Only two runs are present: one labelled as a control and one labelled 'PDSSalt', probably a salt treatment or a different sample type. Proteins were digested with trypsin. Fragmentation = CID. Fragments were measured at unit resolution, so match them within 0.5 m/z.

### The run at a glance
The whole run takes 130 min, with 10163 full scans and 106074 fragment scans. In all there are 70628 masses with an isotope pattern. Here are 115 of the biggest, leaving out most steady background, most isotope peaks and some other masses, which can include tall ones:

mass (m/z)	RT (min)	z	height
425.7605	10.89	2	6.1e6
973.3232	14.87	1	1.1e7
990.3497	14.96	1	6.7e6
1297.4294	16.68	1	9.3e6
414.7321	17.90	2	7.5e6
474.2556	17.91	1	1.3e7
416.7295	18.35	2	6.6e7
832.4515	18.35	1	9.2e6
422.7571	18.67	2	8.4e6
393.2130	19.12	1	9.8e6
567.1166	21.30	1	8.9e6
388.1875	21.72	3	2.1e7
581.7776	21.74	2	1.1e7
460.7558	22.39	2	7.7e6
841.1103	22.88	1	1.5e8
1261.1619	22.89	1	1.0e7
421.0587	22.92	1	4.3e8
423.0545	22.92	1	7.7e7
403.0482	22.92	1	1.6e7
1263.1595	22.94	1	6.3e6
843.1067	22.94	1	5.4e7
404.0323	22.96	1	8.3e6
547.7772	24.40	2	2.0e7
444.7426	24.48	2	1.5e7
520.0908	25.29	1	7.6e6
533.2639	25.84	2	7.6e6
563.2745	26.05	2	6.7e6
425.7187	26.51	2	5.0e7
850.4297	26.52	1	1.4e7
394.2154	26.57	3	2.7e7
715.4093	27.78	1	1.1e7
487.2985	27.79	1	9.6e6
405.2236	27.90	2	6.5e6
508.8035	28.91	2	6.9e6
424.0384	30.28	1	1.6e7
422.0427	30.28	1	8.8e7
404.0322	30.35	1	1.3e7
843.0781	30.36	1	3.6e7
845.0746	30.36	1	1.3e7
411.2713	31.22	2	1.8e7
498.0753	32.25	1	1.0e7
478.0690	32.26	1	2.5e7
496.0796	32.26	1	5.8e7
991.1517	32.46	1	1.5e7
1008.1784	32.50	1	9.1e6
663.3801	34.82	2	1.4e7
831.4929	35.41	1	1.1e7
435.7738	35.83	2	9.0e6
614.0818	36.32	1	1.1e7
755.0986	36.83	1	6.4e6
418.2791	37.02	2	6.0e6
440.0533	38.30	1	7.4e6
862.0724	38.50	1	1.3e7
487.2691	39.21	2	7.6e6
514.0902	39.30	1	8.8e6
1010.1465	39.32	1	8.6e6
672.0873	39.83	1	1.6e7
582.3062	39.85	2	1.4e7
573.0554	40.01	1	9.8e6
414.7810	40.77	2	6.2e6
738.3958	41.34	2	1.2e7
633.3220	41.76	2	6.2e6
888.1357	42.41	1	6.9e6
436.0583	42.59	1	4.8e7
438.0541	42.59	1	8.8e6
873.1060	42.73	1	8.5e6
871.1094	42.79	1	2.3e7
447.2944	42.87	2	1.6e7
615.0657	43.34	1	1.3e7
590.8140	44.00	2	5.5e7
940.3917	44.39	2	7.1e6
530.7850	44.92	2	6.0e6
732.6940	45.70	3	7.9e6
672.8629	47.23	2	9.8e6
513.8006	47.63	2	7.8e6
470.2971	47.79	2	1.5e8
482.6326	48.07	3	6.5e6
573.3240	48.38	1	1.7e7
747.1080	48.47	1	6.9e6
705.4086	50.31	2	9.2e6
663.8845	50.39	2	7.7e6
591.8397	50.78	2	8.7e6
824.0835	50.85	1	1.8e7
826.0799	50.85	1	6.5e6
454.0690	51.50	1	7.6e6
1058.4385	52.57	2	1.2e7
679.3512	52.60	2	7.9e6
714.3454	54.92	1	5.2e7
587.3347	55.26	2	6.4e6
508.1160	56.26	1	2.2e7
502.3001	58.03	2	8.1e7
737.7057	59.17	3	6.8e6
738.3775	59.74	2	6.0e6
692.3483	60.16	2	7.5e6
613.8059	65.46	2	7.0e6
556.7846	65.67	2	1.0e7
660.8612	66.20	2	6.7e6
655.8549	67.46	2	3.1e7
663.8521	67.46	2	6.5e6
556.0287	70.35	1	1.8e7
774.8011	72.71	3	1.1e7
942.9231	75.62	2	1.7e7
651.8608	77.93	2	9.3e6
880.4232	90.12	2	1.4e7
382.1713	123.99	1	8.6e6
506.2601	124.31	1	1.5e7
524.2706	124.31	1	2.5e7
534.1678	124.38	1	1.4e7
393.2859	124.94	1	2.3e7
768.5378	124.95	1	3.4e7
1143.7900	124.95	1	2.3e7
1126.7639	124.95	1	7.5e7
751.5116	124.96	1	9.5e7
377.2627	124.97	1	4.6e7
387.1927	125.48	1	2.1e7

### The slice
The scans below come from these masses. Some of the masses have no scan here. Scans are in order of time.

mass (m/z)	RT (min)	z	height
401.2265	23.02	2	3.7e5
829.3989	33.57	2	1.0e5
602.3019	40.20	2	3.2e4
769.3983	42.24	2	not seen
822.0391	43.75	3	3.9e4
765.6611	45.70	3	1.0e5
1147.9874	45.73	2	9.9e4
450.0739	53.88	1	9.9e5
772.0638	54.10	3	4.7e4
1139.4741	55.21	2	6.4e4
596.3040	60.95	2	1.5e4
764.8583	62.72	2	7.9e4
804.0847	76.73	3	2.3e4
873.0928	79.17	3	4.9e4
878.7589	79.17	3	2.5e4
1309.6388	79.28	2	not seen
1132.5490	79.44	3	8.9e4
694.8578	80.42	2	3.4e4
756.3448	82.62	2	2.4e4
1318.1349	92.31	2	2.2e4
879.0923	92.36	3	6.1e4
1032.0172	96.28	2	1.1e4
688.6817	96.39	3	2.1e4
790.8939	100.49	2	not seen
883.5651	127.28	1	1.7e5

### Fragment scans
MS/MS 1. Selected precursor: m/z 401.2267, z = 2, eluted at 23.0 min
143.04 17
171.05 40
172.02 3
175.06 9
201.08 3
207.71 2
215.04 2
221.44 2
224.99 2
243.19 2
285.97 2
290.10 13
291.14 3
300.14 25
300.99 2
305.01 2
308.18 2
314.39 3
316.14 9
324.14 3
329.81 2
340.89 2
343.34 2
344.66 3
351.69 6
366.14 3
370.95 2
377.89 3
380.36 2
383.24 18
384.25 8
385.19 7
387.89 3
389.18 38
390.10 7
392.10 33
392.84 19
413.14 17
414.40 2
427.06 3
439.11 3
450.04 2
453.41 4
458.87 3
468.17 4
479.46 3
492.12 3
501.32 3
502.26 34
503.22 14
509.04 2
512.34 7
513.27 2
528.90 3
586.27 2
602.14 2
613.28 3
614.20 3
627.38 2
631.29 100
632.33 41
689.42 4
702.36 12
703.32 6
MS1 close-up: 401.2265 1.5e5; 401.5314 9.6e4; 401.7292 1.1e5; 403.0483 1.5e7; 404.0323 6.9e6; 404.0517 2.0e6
Assignment: VAEIVDR (98%)
Fragment annotation: a2 = 143.04; b2 = 171.05; y1 = 175.06; y2 = 290.10; b3 = 300.14; y5^2 = 316.14; y3 = 389.18; y3 M+1 = 390.10; p-18^2 = 392.10; b4 = 413.14; y4 = 502.26; y4 M+1 = 503.22; b5 = 512.34; b5 M+1 = 513.27; y5-18 = 613.28; b6 = 627.38; y5 = 631.29; y5 M+1 = 632.33; y6 = 702.36; y6 M+1 = 703.32

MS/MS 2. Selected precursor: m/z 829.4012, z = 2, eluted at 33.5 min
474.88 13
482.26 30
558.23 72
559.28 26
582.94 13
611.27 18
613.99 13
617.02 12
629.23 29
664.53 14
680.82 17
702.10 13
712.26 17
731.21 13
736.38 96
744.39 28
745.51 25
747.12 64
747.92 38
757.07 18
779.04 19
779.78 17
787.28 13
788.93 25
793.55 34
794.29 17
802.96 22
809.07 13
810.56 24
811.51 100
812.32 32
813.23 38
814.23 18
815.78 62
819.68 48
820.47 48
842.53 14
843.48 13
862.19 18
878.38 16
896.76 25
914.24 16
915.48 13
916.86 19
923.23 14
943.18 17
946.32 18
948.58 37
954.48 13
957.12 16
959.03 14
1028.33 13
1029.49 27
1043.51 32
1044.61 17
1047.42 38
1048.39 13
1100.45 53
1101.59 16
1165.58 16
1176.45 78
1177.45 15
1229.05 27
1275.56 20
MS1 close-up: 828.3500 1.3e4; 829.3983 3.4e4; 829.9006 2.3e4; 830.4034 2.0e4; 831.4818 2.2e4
Assignment: ADPVVETTTDAPAGDAK (99%)
Fragment annotation: b5 = 482.26; y6 = 558.23; y6 M+1 = 559.28; b6 = 611.27; y7 = 629.23; b7 = 712.26; y15^2 = 736.38; y8 = 744.39; b8 = 813.23; b8 M+1 = 814.23; p-18^2 = 820.47; y10 = 946.32; b10 = 1029.49; y11 = 1047.42; y11 M+1 = 1048.39; b11 = 1100.45; b11 M+1 = 1101.59; y12 = 1176.45; y12 M+1 = 1177.45; y13 = 1275.56

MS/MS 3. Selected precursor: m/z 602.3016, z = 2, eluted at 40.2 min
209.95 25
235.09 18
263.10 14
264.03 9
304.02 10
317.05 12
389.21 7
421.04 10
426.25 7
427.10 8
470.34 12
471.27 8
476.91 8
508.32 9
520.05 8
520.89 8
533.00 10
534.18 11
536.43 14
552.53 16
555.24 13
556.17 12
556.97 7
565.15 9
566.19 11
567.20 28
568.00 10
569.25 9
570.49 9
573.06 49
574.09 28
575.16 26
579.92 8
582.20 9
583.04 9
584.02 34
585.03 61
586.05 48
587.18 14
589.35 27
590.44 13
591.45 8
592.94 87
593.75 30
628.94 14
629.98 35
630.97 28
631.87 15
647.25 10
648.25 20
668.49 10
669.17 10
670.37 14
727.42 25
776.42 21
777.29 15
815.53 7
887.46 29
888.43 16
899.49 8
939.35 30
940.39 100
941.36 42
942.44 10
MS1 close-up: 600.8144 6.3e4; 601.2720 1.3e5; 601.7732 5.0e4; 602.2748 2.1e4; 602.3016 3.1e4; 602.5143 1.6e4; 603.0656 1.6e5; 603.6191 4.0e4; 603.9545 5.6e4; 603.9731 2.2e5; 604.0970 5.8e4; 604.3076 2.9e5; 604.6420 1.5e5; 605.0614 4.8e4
Assignment: C(cam)GVC(cam)GPALITR (95%)
Fragment annotation: b3 = 317.05; y3 = 389.21; b4 = 476.91; b5 = 534.18; y5-18 = 555.24; y5 = 573.06; p-18^2 = 592.94; y6 = 670.37; y7 = 727.42; y8 = 887.46; y8 M+1 = 888.43

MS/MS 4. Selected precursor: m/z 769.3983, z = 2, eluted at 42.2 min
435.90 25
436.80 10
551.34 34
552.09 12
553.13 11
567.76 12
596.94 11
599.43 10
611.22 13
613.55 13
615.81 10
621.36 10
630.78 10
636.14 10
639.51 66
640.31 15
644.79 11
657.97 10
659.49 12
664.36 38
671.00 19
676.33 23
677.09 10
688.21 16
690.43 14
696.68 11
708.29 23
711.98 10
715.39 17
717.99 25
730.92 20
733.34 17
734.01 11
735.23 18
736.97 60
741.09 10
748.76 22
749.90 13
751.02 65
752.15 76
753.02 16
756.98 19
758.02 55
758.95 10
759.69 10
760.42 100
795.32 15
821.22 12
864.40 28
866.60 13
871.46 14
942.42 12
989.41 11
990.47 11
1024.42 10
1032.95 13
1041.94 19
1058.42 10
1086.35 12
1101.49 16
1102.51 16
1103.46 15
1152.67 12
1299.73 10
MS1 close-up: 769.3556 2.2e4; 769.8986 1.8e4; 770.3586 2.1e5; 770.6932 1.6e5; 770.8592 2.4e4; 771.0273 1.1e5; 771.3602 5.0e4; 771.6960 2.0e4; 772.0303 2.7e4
Assignment: THTLTYYPTEALK (65%); alternatively GEARTRLGSASEFR at M+1 (10%)
More than one peptide fits the precursor and some of the fragments.
Fragment annotation, taking the likeliest candidate: p-18^2 = 760.42; y11 = 1299.73

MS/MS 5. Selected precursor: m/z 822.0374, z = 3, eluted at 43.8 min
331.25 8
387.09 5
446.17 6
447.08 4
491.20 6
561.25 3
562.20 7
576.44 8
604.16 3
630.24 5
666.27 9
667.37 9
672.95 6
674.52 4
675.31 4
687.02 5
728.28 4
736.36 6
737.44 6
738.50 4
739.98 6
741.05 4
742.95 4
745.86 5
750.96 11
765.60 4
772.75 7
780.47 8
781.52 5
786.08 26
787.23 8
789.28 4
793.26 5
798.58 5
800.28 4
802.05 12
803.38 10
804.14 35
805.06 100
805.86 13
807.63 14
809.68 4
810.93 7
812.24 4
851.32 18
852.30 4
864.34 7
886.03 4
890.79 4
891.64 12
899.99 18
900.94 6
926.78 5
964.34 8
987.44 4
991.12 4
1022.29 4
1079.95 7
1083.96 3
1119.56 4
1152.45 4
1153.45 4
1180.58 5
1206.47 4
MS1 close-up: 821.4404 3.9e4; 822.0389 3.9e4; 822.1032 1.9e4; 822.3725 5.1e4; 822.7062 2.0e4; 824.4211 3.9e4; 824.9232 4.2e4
Assignment: LSDSAGHSTESSVNQINAPFDC(cam)K (90%)
Fragment annotation: y5 = 666.27; b15^2 = 750.96; y14^2 = 805.06; b16^2 = 807.63; y7 = 851.32; y7 M+1 = 852.30; b17^2 = 864.34; b18^2 = 899.99; y8 = 964.34; y10 = 1206.47

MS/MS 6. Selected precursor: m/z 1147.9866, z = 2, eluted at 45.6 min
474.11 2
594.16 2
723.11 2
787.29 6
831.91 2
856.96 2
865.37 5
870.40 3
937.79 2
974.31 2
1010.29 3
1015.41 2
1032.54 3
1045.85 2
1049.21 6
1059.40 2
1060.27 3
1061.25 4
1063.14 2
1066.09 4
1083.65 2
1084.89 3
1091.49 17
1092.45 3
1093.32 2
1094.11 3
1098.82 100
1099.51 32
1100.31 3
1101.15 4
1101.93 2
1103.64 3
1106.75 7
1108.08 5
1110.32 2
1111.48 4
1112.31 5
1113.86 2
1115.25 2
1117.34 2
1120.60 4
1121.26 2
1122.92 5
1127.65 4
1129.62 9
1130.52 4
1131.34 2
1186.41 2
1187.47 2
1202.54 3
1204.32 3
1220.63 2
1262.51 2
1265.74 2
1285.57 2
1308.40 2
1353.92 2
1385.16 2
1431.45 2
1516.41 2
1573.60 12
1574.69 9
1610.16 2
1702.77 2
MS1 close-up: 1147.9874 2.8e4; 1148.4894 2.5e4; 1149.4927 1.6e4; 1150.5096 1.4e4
Assignment: QDGEYEPQEQPEPDTDYVR (90%)
Fragment annotation: y13^2 = 787.29; y7 = 865.37; y9 = 1091.49; y9 M+1 = 1092.45; b10-18 = 1186.41; y10-17 = 1202.54; b10 = 1204.32; y13 = 1573.60; y13 M+1 = 1574.69

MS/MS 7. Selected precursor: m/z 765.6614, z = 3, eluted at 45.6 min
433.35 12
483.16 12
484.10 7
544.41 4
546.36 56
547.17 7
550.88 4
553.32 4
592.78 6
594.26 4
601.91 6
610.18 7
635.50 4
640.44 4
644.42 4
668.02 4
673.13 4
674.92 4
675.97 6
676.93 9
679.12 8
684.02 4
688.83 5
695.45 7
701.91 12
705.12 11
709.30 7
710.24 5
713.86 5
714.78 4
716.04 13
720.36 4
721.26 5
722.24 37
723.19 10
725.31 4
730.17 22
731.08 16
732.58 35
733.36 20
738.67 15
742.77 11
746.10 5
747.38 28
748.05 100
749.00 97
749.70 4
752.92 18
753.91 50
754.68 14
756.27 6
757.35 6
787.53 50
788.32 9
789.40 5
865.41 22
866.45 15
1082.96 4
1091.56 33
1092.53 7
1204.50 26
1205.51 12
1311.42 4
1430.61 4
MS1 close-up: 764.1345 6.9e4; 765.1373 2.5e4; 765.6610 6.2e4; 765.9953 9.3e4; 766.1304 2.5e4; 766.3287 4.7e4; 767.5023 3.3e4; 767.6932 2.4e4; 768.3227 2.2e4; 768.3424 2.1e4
The same neutral mass as scan 6, in a different charge state and at about the same time. Recurring here: scan 6's b10, y7, y9 and y13^2.
Assignment: QDGEYEPQEQPEPDTDYVR (90%)
Fragment annotation: y7^2 = 433.35; y9^2 = 546.36; y11^2 = 674.92; b6-17 = 705.12; b12^2 = 716.04; b6 = 722.24; b6 M+1 = 723.19; y12-18^2 or y12-17^2 = 730.17; y12^2 = 738.67; y13^2 = 787.53; y7 = 865.41; y7 M+1 = 866.45; y9 = 1091.56; y9 M+1 = 1092.53; b10 = 1204.50; b10 M+1 = 1205.51; b12 = 1430.61

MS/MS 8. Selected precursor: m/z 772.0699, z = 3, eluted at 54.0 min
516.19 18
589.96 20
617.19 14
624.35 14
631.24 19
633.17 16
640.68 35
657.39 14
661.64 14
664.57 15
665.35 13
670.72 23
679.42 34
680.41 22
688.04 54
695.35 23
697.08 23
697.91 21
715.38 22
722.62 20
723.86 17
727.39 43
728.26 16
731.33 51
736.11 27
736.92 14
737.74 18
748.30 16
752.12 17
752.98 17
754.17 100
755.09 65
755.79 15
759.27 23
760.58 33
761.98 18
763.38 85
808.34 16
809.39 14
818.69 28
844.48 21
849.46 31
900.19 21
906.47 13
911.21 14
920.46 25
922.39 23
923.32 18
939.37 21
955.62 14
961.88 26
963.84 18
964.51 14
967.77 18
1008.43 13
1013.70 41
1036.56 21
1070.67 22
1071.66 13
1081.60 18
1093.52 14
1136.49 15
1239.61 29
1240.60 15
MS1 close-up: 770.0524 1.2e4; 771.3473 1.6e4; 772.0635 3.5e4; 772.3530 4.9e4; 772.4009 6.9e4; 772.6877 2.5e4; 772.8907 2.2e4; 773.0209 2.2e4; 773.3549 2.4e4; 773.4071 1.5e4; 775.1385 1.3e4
Assignment: AIAAHSGSDVVGITINEYQVNR (90%)
Fragment annotation: y4 = 516.19; b13^2 = 589.96; b14^2 = 640.68; y5 = 679.42; b15-18^2 = 688.04; b8 = 695.35; b15^2 = 697.08; b16^2 = 754.17; y6 = 808.34; b17^2 = 818.69; b18^2 = 900.19; y7 = 922.39; b11 = 1008.43; b20^2 = 1013.70; b21^2 = 1070.67; y9 = 1136.49

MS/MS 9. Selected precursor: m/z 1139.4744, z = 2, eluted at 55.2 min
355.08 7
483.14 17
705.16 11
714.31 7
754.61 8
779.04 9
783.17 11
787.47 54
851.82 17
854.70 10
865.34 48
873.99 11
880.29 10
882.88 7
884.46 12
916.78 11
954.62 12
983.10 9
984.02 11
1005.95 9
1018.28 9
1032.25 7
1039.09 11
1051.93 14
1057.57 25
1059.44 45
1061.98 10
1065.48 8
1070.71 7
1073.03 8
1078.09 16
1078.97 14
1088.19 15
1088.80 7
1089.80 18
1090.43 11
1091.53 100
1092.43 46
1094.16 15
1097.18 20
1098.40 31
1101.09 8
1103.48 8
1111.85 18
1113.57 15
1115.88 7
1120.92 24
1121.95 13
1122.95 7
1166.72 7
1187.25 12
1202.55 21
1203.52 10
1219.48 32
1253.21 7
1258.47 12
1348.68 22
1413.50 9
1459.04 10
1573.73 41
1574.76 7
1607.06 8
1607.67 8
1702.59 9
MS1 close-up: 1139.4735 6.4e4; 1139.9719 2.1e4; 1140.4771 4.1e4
Against scan 6, the neutral mass is about 17.02 Da lighter. Shared peaks include that scan's y7, y9, y13 and y13^2. Moved by the same mass: that scan's b10 to 1187.25.
Assignment: (pyro)-QDGEYEPQEQPEPDTDYVR (90%)
Fragment annotation: b6 = 705.16; y13^2 = 787.47; y14^2 = 851.82; y7 = 865.34; b9 = 1059.44; y9 = 1091.53; y9 M+1 = 1092.43; b10 = 1187.25; y10-17 = 1202.55; y10-17 M+1 = 1203.52; y10 = 1219.48; y11 = 1348.68; b12 = 1413.50; y13 = 1573.73; y13 M+1 = 1574.76; b14-18 = 1607.67; y14 = 1702.59

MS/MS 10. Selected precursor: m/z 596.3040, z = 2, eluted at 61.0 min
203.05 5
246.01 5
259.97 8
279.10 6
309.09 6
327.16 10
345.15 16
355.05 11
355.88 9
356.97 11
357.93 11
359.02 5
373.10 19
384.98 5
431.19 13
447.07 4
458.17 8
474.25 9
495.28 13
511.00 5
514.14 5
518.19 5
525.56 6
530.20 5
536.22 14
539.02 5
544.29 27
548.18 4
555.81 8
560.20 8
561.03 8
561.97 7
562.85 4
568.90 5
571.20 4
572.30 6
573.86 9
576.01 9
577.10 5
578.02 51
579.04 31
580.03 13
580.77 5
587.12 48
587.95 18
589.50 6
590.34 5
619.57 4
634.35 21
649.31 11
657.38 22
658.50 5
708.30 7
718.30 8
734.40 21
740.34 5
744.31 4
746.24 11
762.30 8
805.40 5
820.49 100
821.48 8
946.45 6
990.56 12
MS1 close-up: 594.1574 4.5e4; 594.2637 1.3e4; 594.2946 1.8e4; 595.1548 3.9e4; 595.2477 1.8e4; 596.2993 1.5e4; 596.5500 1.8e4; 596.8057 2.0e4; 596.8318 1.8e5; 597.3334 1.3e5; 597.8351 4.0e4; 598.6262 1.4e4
Assignment: AAEDAFLDLAR (99%)
Fragment annotation: y2 = 246.01; b5 = 458.17; y4 = 474.25; y10^2 = 561.03; b7 = 718.30; y6 = 734.40; b9 = 946.45

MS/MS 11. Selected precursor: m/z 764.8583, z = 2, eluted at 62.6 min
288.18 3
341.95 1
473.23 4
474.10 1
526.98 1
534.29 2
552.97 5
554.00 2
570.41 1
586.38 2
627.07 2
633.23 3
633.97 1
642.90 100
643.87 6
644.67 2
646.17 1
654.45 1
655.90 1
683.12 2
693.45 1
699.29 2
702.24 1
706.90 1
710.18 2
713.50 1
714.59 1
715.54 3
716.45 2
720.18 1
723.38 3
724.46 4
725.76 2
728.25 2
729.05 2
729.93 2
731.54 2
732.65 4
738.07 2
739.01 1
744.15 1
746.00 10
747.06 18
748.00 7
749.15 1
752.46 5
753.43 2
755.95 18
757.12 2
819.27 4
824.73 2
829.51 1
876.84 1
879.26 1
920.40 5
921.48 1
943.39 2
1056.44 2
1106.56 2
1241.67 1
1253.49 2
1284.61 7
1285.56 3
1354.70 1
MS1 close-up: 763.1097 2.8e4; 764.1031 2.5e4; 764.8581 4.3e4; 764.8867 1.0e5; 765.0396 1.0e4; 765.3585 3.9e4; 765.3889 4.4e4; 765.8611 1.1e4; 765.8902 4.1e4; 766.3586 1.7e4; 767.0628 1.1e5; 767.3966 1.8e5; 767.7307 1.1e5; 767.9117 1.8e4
Assignment: QFFGETGEVMDIR (90%)
Fragment annotation: y2 = 288.18; y5 = 633.23; b6 = 710.18; p-18^2 = 755.95; y7 = 819.27; y8 = 920.40; y8 M+1 = 921.48; y10 = 1106.56; y11 = 1253.49

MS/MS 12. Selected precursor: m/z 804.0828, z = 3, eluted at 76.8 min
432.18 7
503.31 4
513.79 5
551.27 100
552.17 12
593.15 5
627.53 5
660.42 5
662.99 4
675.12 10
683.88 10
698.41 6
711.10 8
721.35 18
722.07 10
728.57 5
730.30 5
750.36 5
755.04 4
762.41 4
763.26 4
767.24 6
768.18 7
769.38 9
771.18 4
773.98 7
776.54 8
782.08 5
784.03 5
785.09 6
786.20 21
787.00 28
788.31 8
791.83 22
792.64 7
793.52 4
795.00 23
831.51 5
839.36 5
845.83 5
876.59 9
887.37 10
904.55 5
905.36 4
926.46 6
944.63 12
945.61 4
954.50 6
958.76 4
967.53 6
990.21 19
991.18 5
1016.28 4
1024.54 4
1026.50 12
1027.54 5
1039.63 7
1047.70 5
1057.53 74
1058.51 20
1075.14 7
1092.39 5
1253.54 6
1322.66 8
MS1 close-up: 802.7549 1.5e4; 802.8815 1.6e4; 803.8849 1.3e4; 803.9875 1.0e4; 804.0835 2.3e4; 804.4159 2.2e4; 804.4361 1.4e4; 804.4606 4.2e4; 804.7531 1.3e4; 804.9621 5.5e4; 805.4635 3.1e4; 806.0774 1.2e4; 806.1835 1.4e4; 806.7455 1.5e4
Assignment: AVGSC(cam)APGELLESLPAGAAGVAGLSR (60%)
Fragment annotation: y4 = 432.18; y5 = 503.31; b14-18^2 = 683.88; y8 = 730.30; y17^2 = 791.83; b19^2 = 876.59; b21^2 = 954.50; b22^2 = 990.21; y12 = 1026.50; y12 M+1 = 1027.54; b24^2 = 1075.14; b13-18 = 1253.54

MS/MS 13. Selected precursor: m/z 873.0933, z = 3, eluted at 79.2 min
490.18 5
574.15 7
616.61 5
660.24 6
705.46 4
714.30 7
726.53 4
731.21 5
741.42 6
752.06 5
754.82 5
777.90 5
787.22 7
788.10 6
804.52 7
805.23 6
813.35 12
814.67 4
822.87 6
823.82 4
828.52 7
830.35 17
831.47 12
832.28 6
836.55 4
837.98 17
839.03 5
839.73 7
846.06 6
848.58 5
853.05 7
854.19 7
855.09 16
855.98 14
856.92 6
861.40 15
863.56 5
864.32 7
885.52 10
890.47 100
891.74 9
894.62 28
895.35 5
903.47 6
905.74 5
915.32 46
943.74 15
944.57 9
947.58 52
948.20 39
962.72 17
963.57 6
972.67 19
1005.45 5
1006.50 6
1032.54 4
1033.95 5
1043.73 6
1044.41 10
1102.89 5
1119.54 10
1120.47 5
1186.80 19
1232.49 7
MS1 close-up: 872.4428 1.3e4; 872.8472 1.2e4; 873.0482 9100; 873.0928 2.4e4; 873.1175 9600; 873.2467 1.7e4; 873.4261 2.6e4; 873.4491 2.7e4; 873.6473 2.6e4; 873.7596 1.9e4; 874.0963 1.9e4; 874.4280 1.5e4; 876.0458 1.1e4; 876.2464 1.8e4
Assignment: ANLDDMAVLTGGQVISEDQGLDLDK (99%)
Fragment annotation: y4 = 490.18; b7-17 = 714.30; b7 = 731.21; b8-17 = 813.35; b8 = 830.35; y16^2 = 837.98; y17-18^2 or y8-18 = 885.52; y17^2 = 894.62; y8 = 903.47; b18^2 = 915.32; y18^2 or b9 = 943.74; y9 = 1032.54; b10 = 1044.41; y10 = 1119.54; y10 M+1 = 1120.47; y11 = 1232.49

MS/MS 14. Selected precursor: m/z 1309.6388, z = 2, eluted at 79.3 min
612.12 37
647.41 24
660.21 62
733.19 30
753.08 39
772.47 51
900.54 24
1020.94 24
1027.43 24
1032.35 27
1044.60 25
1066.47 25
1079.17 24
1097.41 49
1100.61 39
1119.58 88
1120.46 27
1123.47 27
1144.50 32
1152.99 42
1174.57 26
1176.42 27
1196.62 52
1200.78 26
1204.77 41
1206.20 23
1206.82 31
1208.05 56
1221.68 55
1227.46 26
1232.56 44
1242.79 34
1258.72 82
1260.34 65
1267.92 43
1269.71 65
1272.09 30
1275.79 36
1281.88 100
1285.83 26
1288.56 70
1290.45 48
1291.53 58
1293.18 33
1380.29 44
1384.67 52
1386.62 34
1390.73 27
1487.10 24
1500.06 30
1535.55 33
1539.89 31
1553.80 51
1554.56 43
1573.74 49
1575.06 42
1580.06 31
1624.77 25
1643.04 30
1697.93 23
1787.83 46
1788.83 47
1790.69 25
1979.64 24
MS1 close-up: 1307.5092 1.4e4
Assignment: ANLDDMAVLTGGQVISEDQGLDLDK at M+1 (75%); alternatively AN(deam)LDDMAVLTGGQVISEDQGLDLDK (10%)
Either deamidation, or the instrument picked a heavier isotope.
Fragment annotation, taking the likeliest candidate: b6 = 660.21; b10-17 = 1027.43; y9 = 1032.35; b10 = 1044.60; y10 = 1119.58; y10 M+1 = 1120.46; y11 = 1232.56; y15 = 1573.74; y17 = 1787.83; y17 M+1 = 1788.83

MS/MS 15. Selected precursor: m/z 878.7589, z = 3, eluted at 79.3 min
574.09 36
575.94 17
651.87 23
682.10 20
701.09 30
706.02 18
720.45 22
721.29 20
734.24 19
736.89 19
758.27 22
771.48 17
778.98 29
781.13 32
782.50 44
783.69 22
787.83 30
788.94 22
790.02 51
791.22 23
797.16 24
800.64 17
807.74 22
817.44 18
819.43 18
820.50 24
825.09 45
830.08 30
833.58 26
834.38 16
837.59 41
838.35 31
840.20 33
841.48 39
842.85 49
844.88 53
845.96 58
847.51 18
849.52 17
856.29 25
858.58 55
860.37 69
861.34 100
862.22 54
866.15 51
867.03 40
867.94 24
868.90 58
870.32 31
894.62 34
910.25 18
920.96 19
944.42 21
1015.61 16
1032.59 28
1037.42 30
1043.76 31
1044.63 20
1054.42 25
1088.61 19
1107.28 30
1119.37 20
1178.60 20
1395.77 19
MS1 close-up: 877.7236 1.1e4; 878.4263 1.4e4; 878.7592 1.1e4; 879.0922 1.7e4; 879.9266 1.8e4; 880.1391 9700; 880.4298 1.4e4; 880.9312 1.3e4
Assignment: ANLDDM(ox)AVLTGGQVISEDQGLDLDK at M+1 (75%)
Fragment annotation: b13^2 = 651.87; y7-17 = 771.48; y15^2 = 787.83; b17^2 = 866.15; y17^2 = 894.62; y18^2 = 944.42; y9 = 1032.59; y10 = 1119.37

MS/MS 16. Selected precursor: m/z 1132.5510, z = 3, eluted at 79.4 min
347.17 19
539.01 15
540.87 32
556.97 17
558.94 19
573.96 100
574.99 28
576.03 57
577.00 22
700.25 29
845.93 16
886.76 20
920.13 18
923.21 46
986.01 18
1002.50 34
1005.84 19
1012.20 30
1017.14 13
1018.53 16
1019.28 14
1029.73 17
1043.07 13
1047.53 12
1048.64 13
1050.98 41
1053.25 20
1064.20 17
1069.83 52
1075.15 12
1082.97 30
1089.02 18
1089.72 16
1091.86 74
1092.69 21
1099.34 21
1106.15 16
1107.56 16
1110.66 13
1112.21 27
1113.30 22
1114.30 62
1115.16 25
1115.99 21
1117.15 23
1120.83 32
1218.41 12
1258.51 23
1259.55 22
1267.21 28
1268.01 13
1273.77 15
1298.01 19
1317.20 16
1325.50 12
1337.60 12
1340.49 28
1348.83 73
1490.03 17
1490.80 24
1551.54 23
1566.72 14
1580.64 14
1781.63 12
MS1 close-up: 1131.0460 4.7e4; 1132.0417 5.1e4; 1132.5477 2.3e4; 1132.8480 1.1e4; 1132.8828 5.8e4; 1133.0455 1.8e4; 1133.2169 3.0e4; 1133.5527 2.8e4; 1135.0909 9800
Assignment: STLDPSVYGDQSSTITEDQIQQNLEEGLTVK (90%)
Fragment annotation: y3 = 347.17; b7 = 700.25; y16^2 = 923.21; y9 = 1002.50; y18^2 = 1029.73; b20^2 = 1069.83; y20^2 = 1117.15; y11 = 1258.51; y11 M+1 = 1259.55; y23^2 = 1267.21; b13 = 1337.60; y24^2 = 1348.83; y27^2 = 1490.03; b15 = 1551.54; b29-18^2 = 1566.72; b17 = 1781.63

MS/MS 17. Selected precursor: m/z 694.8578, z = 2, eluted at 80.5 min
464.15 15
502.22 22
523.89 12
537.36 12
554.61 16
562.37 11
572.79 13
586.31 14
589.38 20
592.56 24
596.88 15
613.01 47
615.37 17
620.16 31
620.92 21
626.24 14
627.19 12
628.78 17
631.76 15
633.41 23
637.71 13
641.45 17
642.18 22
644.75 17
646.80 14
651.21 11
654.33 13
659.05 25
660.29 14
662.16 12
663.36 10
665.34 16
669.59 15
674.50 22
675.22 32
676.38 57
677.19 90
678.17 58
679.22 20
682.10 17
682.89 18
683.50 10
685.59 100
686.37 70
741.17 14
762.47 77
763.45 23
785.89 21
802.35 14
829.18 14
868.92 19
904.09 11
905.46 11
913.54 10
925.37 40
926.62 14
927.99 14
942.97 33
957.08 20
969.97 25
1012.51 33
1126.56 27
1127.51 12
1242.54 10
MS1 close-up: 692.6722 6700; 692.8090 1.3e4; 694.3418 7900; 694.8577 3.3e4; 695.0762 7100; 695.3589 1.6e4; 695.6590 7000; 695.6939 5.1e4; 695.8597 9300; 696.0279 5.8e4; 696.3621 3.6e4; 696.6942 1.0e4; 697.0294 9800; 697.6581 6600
Assignment: FDNSYFLELLK (50%); alternatively FDNSYFIELLK (50%)
Mass alone cannot separate the I and L versions.
Fragment annotation, taking the likeliest candidate: b4 = 464.15; y4 = 502.22; y5 = 615.37; p-18^2 = 685.59; y6 = 762.47; y6 M+1 = 763.45; y7 = 925.37; y8 = 1012.51; y9 = 1126.56; y9 M+1 = 1127.51; b10 = 1242.54

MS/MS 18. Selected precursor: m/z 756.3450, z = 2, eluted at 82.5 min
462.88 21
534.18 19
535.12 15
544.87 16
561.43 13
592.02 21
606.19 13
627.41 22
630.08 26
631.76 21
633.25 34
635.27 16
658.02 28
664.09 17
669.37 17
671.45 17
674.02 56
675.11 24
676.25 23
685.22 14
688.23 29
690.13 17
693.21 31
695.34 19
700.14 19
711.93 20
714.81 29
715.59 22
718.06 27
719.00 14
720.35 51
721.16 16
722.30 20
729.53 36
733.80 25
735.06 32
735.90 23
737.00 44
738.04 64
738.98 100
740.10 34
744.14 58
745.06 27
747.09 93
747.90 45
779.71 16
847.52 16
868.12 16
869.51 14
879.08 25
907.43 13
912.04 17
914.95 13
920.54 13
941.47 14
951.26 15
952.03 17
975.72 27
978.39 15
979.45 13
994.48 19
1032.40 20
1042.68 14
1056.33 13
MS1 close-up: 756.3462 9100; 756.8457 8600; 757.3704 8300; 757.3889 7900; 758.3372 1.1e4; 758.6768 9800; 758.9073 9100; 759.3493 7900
Against scan 11, the neutral mass is about 17.03 Da lighter. Shared peaks include that scan's y5 and y8. Shifted by that mass: that scan's b6 to 693.21.
Assignment: (pyro)-QFFGETGEVMDIR (95%)
Fragment annotation: y4 = 534.18; b5 = 592.02; y11^2 = 627.41; y5 = 633.25; b6 = 693.21; p-18^2 = 747.09; y8 = 920.54; b9 = 978.39

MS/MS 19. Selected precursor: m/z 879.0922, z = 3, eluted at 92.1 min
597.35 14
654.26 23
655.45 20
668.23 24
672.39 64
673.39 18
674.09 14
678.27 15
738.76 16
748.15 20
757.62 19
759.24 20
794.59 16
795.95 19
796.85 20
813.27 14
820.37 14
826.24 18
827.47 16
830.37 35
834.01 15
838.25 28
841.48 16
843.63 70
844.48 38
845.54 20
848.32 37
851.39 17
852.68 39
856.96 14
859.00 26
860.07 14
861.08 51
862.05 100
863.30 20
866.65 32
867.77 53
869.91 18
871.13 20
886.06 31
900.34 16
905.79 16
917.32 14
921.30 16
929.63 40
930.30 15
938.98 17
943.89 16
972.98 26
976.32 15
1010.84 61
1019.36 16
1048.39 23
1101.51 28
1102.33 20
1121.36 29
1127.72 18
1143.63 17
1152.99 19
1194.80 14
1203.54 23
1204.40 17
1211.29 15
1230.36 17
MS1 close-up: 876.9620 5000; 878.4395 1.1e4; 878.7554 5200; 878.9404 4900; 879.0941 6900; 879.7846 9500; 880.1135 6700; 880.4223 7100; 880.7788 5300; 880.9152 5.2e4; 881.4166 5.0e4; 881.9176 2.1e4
Assignment: GTAVMLVSPTDGTDEIANPFLAAEGAS at M+1 (60%)
Fragment annotation: b7-18 = 654.26; b7 = 672.39; b8 = 759.24; b16^2 = 794.59; b17^2 = 830.37; y9 = 862.05; y10 = 976.32; b13 = 1230.36

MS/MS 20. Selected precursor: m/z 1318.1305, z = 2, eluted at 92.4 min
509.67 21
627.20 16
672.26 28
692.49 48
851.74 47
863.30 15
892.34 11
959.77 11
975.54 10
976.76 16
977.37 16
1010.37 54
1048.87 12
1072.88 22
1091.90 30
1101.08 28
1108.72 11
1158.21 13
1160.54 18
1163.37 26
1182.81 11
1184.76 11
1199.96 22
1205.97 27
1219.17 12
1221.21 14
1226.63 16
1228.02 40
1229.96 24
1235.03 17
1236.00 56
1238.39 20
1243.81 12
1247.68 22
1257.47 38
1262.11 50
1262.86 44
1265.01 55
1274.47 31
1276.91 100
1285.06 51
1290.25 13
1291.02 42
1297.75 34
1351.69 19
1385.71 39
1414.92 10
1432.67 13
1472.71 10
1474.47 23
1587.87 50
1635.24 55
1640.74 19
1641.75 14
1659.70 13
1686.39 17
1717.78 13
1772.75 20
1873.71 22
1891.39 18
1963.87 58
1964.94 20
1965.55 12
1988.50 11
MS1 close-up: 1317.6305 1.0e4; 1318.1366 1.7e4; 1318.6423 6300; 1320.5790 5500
Assignment: GTAVMLVSPTDGTDEIANPFLAAEGAS at M+1 (45%)
Fragment annotation: b7 = 672.26; y12 = 1160.54; b15 = 1474.47; b16 = 1587.87; b17-18 = 1640.74; b17-18 M+1 = 1641.75; y17-18 = 1659.70; b18 = 1772.75

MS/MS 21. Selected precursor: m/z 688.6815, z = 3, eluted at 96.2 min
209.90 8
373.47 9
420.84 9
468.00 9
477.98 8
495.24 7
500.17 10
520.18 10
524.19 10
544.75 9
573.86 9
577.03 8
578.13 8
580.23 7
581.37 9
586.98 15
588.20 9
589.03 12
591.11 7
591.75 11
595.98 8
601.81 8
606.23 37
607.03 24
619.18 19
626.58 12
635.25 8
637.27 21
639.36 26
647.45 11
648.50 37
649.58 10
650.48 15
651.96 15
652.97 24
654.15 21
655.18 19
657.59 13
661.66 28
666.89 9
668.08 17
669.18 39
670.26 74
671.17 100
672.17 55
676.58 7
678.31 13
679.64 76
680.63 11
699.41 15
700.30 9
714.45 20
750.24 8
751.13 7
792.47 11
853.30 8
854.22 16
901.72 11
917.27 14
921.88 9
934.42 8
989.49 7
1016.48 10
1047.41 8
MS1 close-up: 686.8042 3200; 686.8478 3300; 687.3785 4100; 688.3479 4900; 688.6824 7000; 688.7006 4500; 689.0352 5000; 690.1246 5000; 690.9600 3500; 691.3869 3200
Assignment: GYDQLLNLVLDEAVESER at M+1 (40%)
Fragment annotation: y8^2 = 468.00; y4 = 520.18; y9^2 = 524.19; y10^2 = 573.86; b5 = 577.03; y5 = 619.18; b12-18^2 or y12-18^2 = 678.31; b8 or y8-17 = 917.27; y16^2 = 921.88; y8 = 934.42; b9 = 1016.48; y9 = 1047.41

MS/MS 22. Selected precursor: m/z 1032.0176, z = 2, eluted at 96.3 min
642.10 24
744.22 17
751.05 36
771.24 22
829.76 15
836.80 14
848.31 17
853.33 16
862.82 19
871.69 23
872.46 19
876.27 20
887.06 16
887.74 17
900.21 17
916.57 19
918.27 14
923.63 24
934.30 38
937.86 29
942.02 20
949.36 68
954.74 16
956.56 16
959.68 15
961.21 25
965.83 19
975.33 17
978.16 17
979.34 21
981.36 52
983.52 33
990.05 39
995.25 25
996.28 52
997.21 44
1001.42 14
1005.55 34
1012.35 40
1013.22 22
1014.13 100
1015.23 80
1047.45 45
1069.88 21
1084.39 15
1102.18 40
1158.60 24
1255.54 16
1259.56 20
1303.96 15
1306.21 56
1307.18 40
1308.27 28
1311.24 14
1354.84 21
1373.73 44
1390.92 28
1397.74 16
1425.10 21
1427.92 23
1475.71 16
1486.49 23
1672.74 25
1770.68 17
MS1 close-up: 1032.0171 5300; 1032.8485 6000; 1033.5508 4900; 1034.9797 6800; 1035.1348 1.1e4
Assignment: GYDQLLNLVLDEAVESER (90%)
Fragment annotation: y8 = 934.30; y9 = 1047.45; y11 = 1259.56; y12 = 1373.73; y13 = 1486.49; b15 = 1672.74

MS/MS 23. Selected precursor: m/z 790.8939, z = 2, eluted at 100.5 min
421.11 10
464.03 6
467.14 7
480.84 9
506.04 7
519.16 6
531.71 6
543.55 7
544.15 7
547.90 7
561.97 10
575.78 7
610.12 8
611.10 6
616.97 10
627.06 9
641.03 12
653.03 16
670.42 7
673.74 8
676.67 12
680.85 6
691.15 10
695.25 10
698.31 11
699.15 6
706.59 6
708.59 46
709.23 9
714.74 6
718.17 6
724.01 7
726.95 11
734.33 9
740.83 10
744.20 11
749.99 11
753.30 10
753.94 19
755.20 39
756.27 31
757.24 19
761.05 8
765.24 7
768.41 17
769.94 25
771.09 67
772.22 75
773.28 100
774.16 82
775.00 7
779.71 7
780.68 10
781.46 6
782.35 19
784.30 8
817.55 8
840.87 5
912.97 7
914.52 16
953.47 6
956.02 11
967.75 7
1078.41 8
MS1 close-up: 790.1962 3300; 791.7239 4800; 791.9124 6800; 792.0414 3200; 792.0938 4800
Assignment: no confident match

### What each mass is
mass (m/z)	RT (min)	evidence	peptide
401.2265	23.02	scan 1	VAEIVDR
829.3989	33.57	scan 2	ADPVVETTTDAPAGDAK
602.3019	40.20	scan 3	C(cam)GVC(cam)GPALITR
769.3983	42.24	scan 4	THTLTYYPTEALK (uncertain)
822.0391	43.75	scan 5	LSDSAGHSTESSVNQINAPFDC(cam)K
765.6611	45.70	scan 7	QDGEYEPQEQPEPDTDYVR
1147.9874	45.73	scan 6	QDGEYEPQEQPEPDTDYVR
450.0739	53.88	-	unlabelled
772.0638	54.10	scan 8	AIAAHSGSDVVGITINEYQVNR
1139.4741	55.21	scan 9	(pyro)-QDGEYEPQEQPEPDTDYVR
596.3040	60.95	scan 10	AAEDAFLDLAR
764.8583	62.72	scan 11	QFFGETGEVMDIR
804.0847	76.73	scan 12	AVGSC(cam)APGELLESLPAGAAGVAGLSR (uncertain)
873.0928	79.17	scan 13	ANLDDMAVLTGGQVISEDQGLDLDK
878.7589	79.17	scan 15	ANLDDM(ox)AVLTGGQVISEDQGLDLDK at M+1 (uncertain)
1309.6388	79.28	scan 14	ANLDDMAVLTGGQVISEDQGLDLDK at M+1 (uncertain)
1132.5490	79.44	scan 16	STLDPSVYGDQSSTITEDQIQQNLEEGLTVK
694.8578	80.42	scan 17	FDNSYFLELLK (I or L uncertain)
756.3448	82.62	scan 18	(pyro)-QFFGETGEVMDIR
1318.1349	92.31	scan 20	GTAVMLVSPTDGTDEIANPFLAAEGAS at M+1 (only a guess)
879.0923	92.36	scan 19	GTAVMLVSPTDGTDEIANPFLAAEGAS at M+1 (uncertain)
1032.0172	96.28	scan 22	GYDQLLNLVLDEAVESER
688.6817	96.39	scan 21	GYDQLLNLVLDEAVESER at M+1 (only a guess)
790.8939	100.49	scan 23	unlabelled
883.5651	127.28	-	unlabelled